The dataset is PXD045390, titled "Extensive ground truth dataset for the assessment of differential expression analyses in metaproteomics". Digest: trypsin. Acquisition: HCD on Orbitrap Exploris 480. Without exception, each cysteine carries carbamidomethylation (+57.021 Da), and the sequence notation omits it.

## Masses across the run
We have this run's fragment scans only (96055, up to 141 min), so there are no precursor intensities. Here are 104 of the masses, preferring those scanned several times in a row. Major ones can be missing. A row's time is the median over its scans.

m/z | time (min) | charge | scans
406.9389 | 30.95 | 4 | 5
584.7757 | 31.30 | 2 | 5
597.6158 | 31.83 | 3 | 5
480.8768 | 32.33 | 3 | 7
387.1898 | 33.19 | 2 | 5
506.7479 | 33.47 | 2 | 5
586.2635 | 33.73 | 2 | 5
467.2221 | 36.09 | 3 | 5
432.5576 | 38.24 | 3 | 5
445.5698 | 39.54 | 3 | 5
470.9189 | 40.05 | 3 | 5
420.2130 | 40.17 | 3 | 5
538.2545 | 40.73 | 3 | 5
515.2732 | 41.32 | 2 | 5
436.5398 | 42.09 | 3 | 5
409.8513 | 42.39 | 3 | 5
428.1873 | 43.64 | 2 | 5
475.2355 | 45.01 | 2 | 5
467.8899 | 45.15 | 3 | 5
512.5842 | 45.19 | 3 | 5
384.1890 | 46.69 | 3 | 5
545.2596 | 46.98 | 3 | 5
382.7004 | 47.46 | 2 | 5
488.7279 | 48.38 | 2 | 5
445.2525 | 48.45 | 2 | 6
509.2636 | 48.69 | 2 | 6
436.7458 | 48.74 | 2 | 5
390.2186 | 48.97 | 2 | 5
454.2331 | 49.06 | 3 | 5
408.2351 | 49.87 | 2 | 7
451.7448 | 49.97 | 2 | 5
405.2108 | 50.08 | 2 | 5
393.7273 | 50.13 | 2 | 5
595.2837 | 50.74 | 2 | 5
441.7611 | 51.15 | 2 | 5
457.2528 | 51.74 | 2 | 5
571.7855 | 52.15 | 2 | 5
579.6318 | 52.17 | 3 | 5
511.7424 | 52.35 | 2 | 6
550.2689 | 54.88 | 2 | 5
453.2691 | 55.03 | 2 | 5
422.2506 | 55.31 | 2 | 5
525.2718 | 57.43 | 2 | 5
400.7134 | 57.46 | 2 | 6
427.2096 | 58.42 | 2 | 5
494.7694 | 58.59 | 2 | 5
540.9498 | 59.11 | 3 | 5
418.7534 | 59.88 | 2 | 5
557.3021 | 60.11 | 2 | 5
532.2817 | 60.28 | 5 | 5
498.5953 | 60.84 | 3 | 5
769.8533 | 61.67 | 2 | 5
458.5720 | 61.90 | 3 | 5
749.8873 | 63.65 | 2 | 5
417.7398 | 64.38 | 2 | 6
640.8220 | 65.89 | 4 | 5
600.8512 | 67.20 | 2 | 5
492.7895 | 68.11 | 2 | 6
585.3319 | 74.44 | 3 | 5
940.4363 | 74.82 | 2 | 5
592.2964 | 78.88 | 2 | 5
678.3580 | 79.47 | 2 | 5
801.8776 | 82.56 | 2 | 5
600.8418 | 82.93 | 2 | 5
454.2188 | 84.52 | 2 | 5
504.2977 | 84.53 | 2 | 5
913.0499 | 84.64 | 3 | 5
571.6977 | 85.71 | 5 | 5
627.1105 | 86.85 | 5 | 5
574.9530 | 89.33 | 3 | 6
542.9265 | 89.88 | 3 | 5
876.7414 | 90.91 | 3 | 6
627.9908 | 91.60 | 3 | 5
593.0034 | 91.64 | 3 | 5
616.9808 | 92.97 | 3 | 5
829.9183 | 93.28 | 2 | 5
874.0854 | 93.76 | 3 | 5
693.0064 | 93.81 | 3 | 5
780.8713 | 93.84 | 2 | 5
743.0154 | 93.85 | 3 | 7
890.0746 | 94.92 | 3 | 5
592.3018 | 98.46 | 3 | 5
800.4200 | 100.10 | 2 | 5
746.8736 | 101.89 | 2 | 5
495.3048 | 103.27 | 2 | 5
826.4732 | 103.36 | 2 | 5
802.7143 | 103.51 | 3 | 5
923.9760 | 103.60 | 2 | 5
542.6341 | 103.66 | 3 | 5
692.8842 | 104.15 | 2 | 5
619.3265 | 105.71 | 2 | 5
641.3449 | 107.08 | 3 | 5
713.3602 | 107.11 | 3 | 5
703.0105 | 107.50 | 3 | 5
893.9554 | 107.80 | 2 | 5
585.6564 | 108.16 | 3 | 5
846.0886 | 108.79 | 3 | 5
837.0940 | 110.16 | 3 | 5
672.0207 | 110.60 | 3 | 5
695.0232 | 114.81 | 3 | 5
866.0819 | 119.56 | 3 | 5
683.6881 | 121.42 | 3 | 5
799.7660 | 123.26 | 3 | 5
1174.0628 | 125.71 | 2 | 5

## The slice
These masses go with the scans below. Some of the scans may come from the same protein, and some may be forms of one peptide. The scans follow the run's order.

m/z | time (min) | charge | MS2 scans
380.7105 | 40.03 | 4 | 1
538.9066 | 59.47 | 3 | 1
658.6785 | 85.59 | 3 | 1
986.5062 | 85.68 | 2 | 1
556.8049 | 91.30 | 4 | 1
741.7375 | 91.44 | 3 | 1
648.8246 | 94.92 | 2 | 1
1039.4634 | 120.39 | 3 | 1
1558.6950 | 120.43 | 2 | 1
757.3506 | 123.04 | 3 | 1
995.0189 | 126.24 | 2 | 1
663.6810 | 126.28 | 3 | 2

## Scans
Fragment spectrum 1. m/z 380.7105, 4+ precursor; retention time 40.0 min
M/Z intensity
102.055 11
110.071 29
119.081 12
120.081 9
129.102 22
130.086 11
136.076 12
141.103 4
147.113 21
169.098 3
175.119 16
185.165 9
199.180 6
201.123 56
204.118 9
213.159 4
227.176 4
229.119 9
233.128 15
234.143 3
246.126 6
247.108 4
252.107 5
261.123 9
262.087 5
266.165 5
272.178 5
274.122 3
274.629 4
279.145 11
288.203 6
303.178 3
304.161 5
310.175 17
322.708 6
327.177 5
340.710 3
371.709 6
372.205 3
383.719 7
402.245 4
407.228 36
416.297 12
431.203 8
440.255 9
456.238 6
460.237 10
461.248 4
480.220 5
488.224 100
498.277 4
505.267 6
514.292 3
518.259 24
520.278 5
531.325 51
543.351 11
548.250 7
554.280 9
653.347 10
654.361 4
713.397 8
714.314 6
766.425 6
Top hit: INHSTSSIHPIVSK (55%)
Protein: Ribonucleoside-diphosphate reductase (nrdE, A0A8G2IQK9, Rhizobium leguminosarum), if the peptide is right
Peak annotations:
- 110.071: immonium H
- 129.102: y1-H2O
- 130.086: y1-NH3
- 147.113: y1
- 234.143: y2
- 272.178: y5++
- 340.710: y6++
- 543.351: y5

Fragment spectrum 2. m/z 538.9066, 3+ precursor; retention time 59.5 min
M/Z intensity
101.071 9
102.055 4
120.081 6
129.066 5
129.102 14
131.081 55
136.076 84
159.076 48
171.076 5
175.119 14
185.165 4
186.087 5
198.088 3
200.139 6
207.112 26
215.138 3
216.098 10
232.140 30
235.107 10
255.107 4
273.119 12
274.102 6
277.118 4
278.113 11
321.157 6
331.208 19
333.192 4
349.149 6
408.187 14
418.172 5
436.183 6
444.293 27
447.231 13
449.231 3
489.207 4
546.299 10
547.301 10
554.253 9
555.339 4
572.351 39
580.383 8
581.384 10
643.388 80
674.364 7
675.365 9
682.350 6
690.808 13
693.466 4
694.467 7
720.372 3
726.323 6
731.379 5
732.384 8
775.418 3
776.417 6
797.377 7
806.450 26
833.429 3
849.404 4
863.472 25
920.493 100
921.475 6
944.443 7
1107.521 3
Top hit: YASGEYFDKYTDR (99%)
Protein: Ribonucleoside-diphosphate reductase (nrdE, A0A8G2IQK9, Rhizobium leguminosarum)
Peak annotations:
- 102.055: immonium E
- 120.081: immonium F
- 136.076: immonium Y
- 175.119: y1
- 207.112: a2
- 235.107: b2
- 273.119: y2-NH3
- 274.102: internal-SGE
- 554.253: y4
- 682.350: y5
- 690.808: y11++
- 726.323: y12++
- 797.377: y6
- 944.443: y7
- 1107.521: y8
Likely co-fragmented peptide: SAGGYAQLVGR (2+, m/z 539.79): b2 159.076, b3 216.098, y2 232.140, y3 331.208, b5 436.183, y4 444.293, y5 572.351, y6 643.388, y7 806.450, y8 863.472, y9 920.493

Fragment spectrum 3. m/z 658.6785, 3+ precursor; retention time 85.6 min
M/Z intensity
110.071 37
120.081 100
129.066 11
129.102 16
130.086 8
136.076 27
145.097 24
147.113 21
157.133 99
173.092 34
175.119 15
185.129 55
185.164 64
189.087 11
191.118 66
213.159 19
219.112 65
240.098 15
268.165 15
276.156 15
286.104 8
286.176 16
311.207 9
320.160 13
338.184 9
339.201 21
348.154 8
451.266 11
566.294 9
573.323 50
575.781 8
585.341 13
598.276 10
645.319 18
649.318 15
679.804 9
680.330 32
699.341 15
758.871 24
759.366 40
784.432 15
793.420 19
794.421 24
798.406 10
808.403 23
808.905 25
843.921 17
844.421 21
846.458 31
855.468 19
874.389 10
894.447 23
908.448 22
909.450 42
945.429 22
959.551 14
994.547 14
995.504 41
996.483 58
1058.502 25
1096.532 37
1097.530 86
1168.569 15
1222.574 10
Top hit: ALTAVSDMSHISSVPSIEK as its M+2 isotope (99%)
Protein: Ribonucleoside-diphosphate reductase (nrdE, A0A8G2IQK9, Rhizobium leguminosarum)
Peak annotations:
- 110.071: immonium H
- 129.102: y1-H2O
- 130.086: y1-NH3
- 147.113: y1
- 157.133: a2
- 185.129: b2
- 268.165: b3-H2O
- 276.156: y2
- 286.176: b3
- 338.184: internal-SHI
- 339.201: b4-H2O
- 573.323: y5
- 758.871: y14++
- 759.366: y14++ isotope
- 808.403: y15++
- 808.905: y15++ isotope
- 843.921: y16++
- 844.421: y16++ isotope
- 846.458: y8
- 894.447: y17++
- 959.551: y9

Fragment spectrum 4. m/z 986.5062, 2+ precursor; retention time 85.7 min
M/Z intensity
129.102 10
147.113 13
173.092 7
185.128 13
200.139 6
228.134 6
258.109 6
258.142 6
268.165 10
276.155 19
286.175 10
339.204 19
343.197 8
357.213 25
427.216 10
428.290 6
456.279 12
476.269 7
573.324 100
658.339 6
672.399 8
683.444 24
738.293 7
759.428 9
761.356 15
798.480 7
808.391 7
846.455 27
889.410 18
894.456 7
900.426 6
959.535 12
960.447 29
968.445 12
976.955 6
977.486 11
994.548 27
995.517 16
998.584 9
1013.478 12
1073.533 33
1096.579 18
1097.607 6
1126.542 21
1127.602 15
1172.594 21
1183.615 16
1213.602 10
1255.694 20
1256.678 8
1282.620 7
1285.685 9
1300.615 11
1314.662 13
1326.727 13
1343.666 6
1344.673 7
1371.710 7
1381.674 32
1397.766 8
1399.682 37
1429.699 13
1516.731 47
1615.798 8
Top hit: ALTAVSDMSHISSVPSIEK (99%)
Protein: Ribonucleoside-diphosphate reductase (nrdE, A0A8G2IQK9, Rhizobium leguminosarum)
Peak annotations:
- 129.102: y1-H2O
- 147.113: y1
- 185.128: b2
- 258.142: y2-H2O
- 268.165: b3-H2O
- 276.155: y2
- 286.175: b3
- 339.204: b4-H2O
- 357.213: b4
- 427.216: internal-PSIE
- 456.279: b5
- 476.269: y4
- 573.324: y5
- 658.339: b7
- 672.399: y6
- 759.428: y7
- 808.391: y15++
- 846.455: y8
- 894.456: y17++
- 959.535: y9
- 977.486: precursor-H2O++
- 1013.478: b10
- 1096.579: y10
- 1126.542: b11
- 1183.615: y11
- 1213.602: b12
- 1282.620: b13-H2O
- 1300.615: b13
- 1314.662: y12
- 1381.674: b14-H2O
- 1399.682: b14
- 1429.699: y13
- 1516.731: y14
- 1615.798: y15
Likely co-fragmented peptide: TAEADSAAGAETVDPAGVIVK (2+, m/z 986.49): b2 173.092, y7 683.444, y10 998.584, y13 1255.694, y14 1326.727, y15 1397.766

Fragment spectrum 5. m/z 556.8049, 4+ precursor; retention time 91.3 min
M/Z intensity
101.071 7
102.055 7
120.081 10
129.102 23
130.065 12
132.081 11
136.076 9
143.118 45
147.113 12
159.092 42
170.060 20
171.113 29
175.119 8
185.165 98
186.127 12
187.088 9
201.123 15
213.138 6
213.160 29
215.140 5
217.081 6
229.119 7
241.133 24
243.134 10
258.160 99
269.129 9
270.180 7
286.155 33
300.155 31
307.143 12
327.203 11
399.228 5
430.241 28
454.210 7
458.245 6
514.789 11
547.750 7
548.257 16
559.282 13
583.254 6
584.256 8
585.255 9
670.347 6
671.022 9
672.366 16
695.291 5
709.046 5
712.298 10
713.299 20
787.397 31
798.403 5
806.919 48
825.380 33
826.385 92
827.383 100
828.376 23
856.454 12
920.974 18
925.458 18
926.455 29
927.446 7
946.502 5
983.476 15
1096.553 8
Top hit: VLGIEVPTRDDLKDIEPSAR as its M+1 isotope (99%)
Protein: Magnesium transport protein CorA (RL0921, Q1MKT6, Rhizobium johnstonii)
Peak annotations:
- 102.055: immonium E
- 175.119: y1
- 185.165: a2
- 213.160: b2
- 270.180: b3
- 300.155: internal-GIE
- 430.241: y4
- 458.245: y8++
- 514.789: y9++
- 559.282: y5
- 671.022: y18+++
- 672.366: y6
- 787.397: y7
- 798.403: y14-NH3++
- 806.919: y14++
- 856.454: y15++
- 920.974: y16++

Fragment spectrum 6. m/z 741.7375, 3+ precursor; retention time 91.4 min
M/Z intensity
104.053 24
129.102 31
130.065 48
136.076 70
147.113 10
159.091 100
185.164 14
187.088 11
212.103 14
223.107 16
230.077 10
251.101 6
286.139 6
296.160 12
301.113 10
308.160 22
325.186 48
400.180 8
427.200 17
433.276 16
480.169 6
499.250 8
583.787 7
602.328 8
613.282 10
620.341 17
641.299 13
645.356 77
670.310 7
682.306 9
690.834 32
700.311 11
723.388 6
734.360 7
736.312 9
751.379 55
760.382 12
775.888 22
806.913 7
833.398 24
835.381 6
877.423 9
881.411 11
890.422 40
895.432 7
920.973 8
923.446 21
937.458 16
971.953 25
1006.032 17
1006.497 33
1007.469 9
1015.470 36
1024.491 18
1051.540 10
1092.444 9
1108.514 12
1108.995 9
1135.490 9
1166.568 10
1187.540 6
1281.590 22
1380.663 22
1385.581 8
Top hit: VLGIEVPTRDDLKDIEPSAR (60%)
Protein: Magnesium transport protein CorA (RL0921, Q1MKT6, Rhizobium johnstonii), if the peptide is right
Peak annotations:
- 185.164: a2
- 806.913: y14++
- 920.973: y16++
- 1006.032: y18++
Likely co-fragmented peptide: NPIPPTMWSYNDAVVDDKYDPDASKK (4+, m/z 742.35): y1 147.113, b2 212.103, b3 325.186, y4 433.276, b6 620.341, y6 645.356, b7 751.379, y7 760.382, y8 923.446, b8 937.458, b9 1024.491, y9 1051.540, y10 1166.568, y11 1281.590, y12 1380.663

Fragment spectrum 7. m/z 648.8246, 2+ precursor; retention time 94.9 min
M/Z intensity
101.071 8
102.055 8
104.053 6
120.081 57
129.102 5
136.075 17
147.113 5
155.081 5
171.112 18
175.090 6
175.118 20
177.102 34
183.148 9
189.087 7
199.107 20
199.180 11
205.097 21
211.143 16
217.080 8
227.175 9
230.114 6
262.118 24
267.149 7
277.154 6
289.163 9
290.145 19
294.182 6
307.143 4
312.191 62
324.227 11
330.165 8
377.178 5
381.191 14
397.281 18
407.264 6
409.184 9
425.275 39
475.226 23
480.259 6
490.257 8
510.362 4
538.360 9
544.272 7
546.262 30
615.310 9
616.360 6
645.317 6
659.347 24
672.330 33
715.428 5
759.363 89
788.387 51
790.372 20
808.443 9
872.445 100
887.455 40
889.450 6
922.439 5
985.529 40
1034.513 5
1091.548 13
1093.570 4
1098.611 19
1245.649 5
Top hit: GFGFVELAGENR as its M+1 isotope (90%); or TVEPTSGSISYR (5%)
The evidence is split between these peptides.
Protein: UDP-N-acetylenolpyruvoylglucosamine reductase (murB, Q1ME35, Rhizobium johnstonii)
Peak annotations (best match):
- 102.055: immonium E
- 120.081: immonium F
- 175.118: y1
- 177.102: a2
- 205.097: b2
- 262.118: b3
- 289.163: y2
- 381.191: a4
- 409.184: b4
- 475.226: y4
- 546.262: y5
- 659.347: y6
- 788.387: y7
- 887.455: y8
- 1034.513: y9
- 1091.548: y10
Likely co-fragmented peptide: TPLIISGPLDDR (2+, m/z 648.86): b2 199.107, y2 290.145, b3 312.191, b4 425.275, b5 538.360, y5 615.310, y6 672.330, y7 759.363, y8 872.445, y9 985.529, y10 1098.611

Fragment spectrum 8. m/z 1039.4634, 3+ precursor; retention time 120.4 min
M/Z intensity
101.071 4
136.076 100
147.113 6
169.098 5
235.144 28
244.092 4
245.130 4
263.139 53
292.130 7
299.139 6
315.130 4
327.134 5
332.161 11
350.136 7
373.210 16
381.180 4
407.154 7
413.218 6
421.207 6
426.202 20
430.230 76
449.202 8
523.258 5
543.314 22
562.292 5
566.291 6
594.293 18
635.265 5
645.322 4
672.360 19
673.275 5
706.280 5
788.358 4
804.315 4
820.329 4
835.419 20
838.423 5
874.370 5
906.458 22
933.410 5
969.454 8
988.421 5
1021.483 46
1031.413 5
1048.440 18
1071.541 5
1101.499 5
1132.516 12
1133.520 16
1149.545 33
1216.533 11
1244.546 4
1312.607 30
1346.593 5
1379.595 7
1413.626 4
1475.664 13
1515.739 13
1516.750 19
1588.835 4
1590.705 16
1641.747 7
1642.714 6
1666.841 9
Top hit: VYYPAPFMTNDNLDYYQDAYEIGPEK (99%)
Protein: Ribonucleoside-diphosphate reductase (nrdE, A0A8G2IQK9, Rhizobium leguminosarum)
Peak annotations:
- 101.071: immonium Q
- 136.076: immonium Y
- 147.113: y1
- 169.098: internal-PA
- 235.144: a2
- 244.092: internal-QD
- 245.130: b2-H2O
- 263.139: b2
- 292.130: internal-YQ
- 299.139: internal-YY-CO
- 315.130: internal-QDA
- 327.134: internal-YY
- 332.161: internal-YPA
- 350.136: internal-DAY
- 373.210: y3
- 407.154: internal-YQD
- 413.218: internal-PAPF
- 426.202: b3
- 430.230: y4
- 523.258: b4
- 543.314: y5
- 594.293: b5
- 672.360: y6
- 835.419: y7
- 838.423: b7
- 906.458: y8
- 969.454: b8
- 1021.483: y9
- 1132.516: y10-NH3
- 1133.520: y10-NH3 isotope
- 1149.545: y10
- 1312.607: y11
- 1413.626: b12
- 1475.664: y12
- 1590.705: y13
- 1641.747: b14

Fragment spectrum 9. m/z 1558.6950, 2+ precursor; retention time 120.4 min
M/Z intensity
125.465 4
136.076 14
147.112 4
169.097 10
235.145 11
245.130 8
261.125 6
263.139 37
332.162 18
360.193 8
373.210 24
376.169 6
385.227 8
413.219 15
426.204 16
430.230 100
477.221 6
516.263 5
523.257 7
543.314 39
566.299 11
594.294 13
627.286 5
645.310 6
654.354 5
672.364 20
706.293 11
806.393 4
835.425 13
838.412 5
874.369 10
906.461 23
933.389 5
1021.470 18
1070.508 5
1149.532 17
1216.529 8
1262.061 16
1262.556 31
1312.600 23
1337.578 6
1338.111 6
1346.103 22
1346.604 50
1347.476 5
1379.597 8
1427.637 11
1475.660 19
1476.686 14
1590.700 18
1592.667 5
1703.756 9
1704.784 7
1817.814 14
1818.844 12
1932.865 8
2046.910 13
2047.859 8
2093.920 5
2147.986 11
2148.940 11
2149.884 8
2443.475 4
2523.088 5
Same neutral mass as scan 8, in a different charge state and at about the same time. Shared peaks include that scan's y6, y7, y8, y9, y10, y11, y12 and y13.
Top hit: VYYPAPFMTNDNLDYYQDAYEIGPEK (99%)
Protein: Ribonucleoside-diphosphate reductase (nrdE, A0A8G2IQK9, Rhizobium leguminosarum)
Peak annotations:
- 136.076: immonium Y
- 147.112: y1
- 169.097: internal-PA
- 235.145: a2
- 245.130: b2-H2O
- 261.125: internal-YP
- 263.139: b2
- 332.162: internal-YPA
- 373.210: y3
- 376.169: internal-PFM
- 413.219: internal-PAPF
- 426.204: b3
- 430.230: y4
- 477.221: internal-PFMT
- 523.257: b4
- 543.314: y5
- 566.299: a5
- 594.294: b5
- 645.310: internal-PAPFMT
- 654.354: y6-H2O
- 672.364: y6
- 706.293: internal-PFMTND
- 835.425: y7
- 838.412: b7
- 906.461: y8
- 1021.470: y9
- 1070.508: b9
- 1149.532: y10
- 1262.061: y21++
- 1262.556: y21++ isotope
- 1312.600: y11
- 1337.578: y23-NH3++
- 1346.103: y23++
- 1346.604: y23++ isotope
- 1427.637: y24++
- 1475.660: y12
- 1590.700: y13
- 1703.756: y14
- 1817.814: y15
- 1932.865: y16
- 2046.910: y17
- 2523.088: y21

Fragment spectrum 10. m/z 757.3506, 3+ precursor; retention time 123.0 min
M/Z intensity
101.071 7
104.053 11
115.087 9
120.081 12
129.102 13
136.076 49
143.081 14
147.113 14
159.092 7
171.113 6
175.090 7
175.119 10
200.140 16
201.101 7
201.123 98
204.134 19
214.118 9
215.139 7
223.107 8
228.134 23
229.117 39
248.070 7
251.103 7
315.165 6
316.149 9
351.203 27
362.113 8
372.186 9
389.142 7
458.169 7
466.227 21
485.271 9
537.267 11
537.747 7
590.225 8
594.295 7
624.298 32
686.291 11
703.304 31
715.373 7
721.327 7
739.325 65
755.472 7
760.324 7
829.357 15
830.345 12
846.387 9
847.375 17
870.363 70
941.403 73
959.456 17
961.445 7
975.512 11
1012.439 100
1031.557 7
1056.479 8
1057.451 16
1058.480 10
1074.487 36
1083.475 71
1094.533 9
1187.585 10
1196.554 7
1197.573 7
Top hit: DISCNLGSLNIAAAMDSADFGK (99%)
Protein: Ribonucleoside-diphosphate reductase (nrdE, A0A8G2IQK9, Rhizobium leguminosarum)
Peak annotations:
- 104.053: immonium M
- 115.087: internal-AA-CO
- 120.081: immonium F
- 129.102: y1-H2O
- 143.081: internal-AA
- 147.113: y1
- 171.113: internal-LG
- 200.140: internal-NL-CO
- 201.123: a2
- 204.134: y2
- 214.118: internal-AAA
- 228.134: internal-NL
- 229.117: b2
- 248.070: internal-SC
- 315.165: internal-SLN
- 316.149: b3
- 351.203: y3
- 362.113: internal-SCN
- 372.186: internal-NLGS
- 458.169: b4-H2O
- 466.227: y4
- 537.267: y5
- 590.225: b5
- 624.298: y6
- 686.291: b6-NH3
- 703.304: b6
- 739.325: y7
- 760.324: b7
- 829.357: b8-H2O
- 830.345: b8-NH3
- 847.375: b8
- 870.363: y8
- 941.403: y9
- 1012.439: y10
- 1056.479: b10-H2O
- 1057.451: b10-NH3
- 1074.487: b10
- 1083.475: y11
- 1187.585: b11
- 1196.554: y12

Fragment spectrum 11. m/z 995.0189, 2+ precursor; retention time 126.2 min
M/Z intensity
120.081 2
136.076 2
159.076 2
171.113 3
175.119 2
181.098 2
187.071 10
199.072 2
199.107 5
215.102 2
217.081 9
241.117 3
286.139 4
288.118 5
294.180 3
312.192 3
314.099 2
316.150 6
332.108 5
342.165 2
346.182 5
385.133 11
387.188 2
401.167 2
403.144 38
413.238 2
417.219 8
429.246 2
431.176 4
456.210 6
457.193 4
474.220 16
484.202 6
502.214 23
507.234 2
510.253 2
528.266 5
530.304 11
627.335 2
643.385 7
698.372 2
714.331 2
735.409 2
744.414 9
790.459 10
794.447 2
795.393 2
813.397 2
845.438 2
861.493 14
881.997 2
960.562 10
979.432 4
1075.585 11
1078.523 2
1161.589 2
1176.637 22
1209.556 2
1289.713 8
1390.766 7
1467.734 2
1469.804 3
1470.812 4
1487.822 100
Top hit: ADTDVPTLTDVAFILAGNR (99%)
Protein: Magnesium transport protein CorA (RL0921, Q1MKT6, Rhizobium johnstonii)
Peak annotations:
- 120.081: immonium F
- 159.076: a2
- 171.113: internal-VA
- 175.119: y1
- 181.098: internal-PT-H2O
- 187.071: b2
- 199.072: internal-DT-H2O
- 199.107: internal-PT
- 215.102: internal-DV
- 217.081: internal-DT
- 286.139: internal-DVA
- 288.118: b3
- 294.180: internal-PTL-H2O
- 312.192: internal-PTL
- 314.099: internal-DTD-H2O
- 316.150: internal-TDV
- 332.108: internal-DTD
- 346.182: y3
- 385.133: b4-H2O
- 387.188: internal-TDVA
- 403.144: b4
- 413.238: internal-PTLT
- 417.219: y4
- 431.176: internal-DTDV
- 474.220: a5
- 484.202: b5-H2O
- 502.214: b5
- 528.266: internal-PTLTD
- 530.304: y5
- 627.335: internal-PTLTDV
- 643.385: y6
- 735.409: y14-H2O++
- 744.414: y14++
- 790.459: y7
- 795.393: b8-H2O
- 813.397: b8
- 861.493: y8
- 960.562: y9
- 1075.585: y10
- 1176.637: y11
- 1289.713: y12
- 1390.766: y13
- 1469.804: y14-H2O
- 1470.812: y14-H2O isotope
- 1487.822: y14

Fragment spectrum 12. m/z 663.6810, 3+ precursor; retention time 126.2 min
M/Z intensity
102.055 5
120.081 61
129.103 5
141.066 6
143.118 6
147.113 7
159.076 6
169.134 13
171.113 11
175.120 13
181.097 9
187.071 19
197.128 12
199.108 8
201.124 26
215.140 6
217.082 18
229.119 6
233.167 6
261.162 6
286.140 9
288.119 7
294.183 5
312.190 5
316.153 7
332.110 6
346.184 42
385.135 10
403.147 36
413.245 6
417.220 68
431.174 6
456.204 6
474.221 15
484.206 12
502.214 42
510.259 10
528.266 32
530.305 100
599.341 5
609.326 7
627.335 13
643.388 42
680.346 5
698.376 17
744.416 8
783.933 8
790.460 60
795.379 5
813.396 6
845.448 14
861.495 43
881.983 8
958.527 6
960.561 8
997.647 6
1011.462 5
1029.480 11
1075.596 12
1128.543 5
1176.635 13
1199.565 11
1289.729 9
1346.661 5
The same neutral mass as scan 11, at another charge and at about the same time. Recurring here: scan 11's y6, y7, y8, y9, y10, y11, y12 and y14++.
Top hit: ADTDVPTLTDVAFILAGNR (99%)
Protein: Magnesium transport protein CorA (RL0921, Q1MKT6, Rhizobium johnstonii)
Peak annotations:
- 120.081: immonium F
- 143.118: internal-VA-CO
- 159.076: a2
- 169.134: internal-VP-CO
- 171.113: internal-VA
- 175.120: y1
- 181.097: internal-PT-H2O
- 187.071: b2
- 197.128: internal-VP
- 199.108: internal-PT
- 215.140: internal-TL
- 217.082: internal-DT
- 233.167: internal-FI-CO
- 261.162: internal-FI
- 286.140: internal-DVA
- 288.119: b3
- 294.183: internal-PTL-H2O
- 312.190: internal-PTL
- 316.153: internal-TDV
- 332.110: internal-DTD
- 346.184: y3
- 385.135: b4-H2O
- 403.147: b4
- 417.220: y4
- 474.221: a5
- 484.206: b5-H2O
- 502.214: b5
- 528.266: internal-PTLTD
- 530.305: y5
- 627.335: internal-PTLTDV
- 643.388: y6
- 744.416: y14++
- 790.460: y7
- 795.379: b8-H2O
- 813.396: b8
- 861.495: y8
- 960.561: y9
- 1011.462: b10-H2O
- 1029.480: b10
- 1075.596: y10
- 1128.543: b11
- 1176.635: y11
- 1199.565: b12
- 1289.729: y12
- 1346.661: b13

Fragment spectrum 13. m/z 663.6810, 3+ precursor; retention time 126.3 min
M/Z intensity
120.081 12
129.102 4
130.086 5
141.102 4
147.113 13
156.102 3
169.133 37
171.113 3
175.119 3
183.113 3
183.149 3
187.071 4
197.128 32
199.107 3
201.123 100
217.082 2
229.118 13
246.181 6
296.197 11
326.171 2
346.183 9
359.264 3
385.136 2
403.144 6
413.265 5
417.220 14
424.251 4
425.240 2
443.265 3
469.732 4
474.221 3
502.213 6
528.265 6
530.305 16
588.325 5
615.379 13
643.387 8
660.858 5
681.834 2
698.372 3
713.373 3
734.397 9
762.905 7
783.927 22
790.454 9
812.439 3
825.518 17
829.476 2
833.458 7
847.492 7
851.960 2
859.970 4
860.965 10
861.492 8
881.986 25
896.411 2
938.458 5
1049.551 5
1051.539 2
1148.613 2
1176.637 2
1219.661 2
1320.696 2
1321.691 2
Same precursor as scan 12 and at about the same time. The peaks in common include scan 12's y1, y3, y4, y5, y6, y7, y8 and y11.
Top hit: ADTDVPTLTDVAFILAGNR (99%)
Protein: Magnesium transport protein CorA (RL0921, Q1MKT6, Rhizobium johnstonii)
Peak annotations:
- 120.081: immonium F
- 175.119: y1
- 187.071: b2
- 346.183: y3
- 385.136: b4-H2O
- 403.144: b4
- 417.220: y4
- 474.221: a5
- 502.213: b5
- 530.305: y5
- 643.387: y6
- 790.454: y7
- 861.492: y8
- 1176.637: y11

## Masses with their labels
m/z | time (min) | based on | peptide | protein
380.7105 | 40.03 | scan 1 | INHSTSSIHPIVSK (uncertain) | nrdE, if the peptide is right
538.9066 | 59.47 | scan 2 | YASGEYFDKYTDR | nrdE
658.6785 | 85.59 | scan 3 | ALTAVSDMSHISSVPSIEK as its M+2 isotope | nrdE
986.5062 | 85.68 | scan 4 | ALTAVSDMSHISSVPSIEK | nrdE
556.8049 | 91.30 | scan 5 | VLGIEVPTRDDLKDIEPSAR as its M+1 isotope | Magnesium transport protein CorA (Q1MKT6)
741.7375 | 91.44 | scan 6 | VLGIEVPTRDDLKDIEPSAR (uncertain) | Magnesium transport protein CorA (Q1MKT6), if the peptide is right
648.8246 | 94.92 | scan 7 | GFGFVELAGENR as its M+1 isotope | murB
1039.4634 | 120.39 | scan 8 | VYYPAPFMTNDNLDYYQDAYEIGPEK | nrdE
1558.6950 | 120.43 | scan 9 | VYYPAPFMTNDNLDYYQDAYEIGPEK | nrdE
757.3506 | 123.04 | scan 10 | DISCNLGSLNIAAAMDSADFGK | nrdE
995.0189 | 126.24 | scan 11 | ADTDVPTLTDVAFILAGNR | Magnesium transport protein CorA (Q1MKT6)
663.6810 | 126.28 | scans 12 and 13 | ADTDVPTLTDVAFILAGNR | Magnesium transport protein CorA (Q1MKT6)

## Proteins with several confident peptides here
- Scans 2, 3, 4, 8, 9 and 10: 4 peptides of Ribonucleoside-diphosphate reductase (nrdE, A0A8G2IQK9, Rhizobium leguminosarum). These scans cover residues 432-453, 461-479, 548-560 and 640-665 of its 734 residues. Scan 1 may belong here too.
- Scans 5, 11, 12 and 13: 2 peptides of Magnesium transport protein CorA (RL0921, Q1MKT6, Rhizobium johnstonii). These scans cover residues 53-72 and 90-108 of its 332 residues. Scan 6 may belong here too.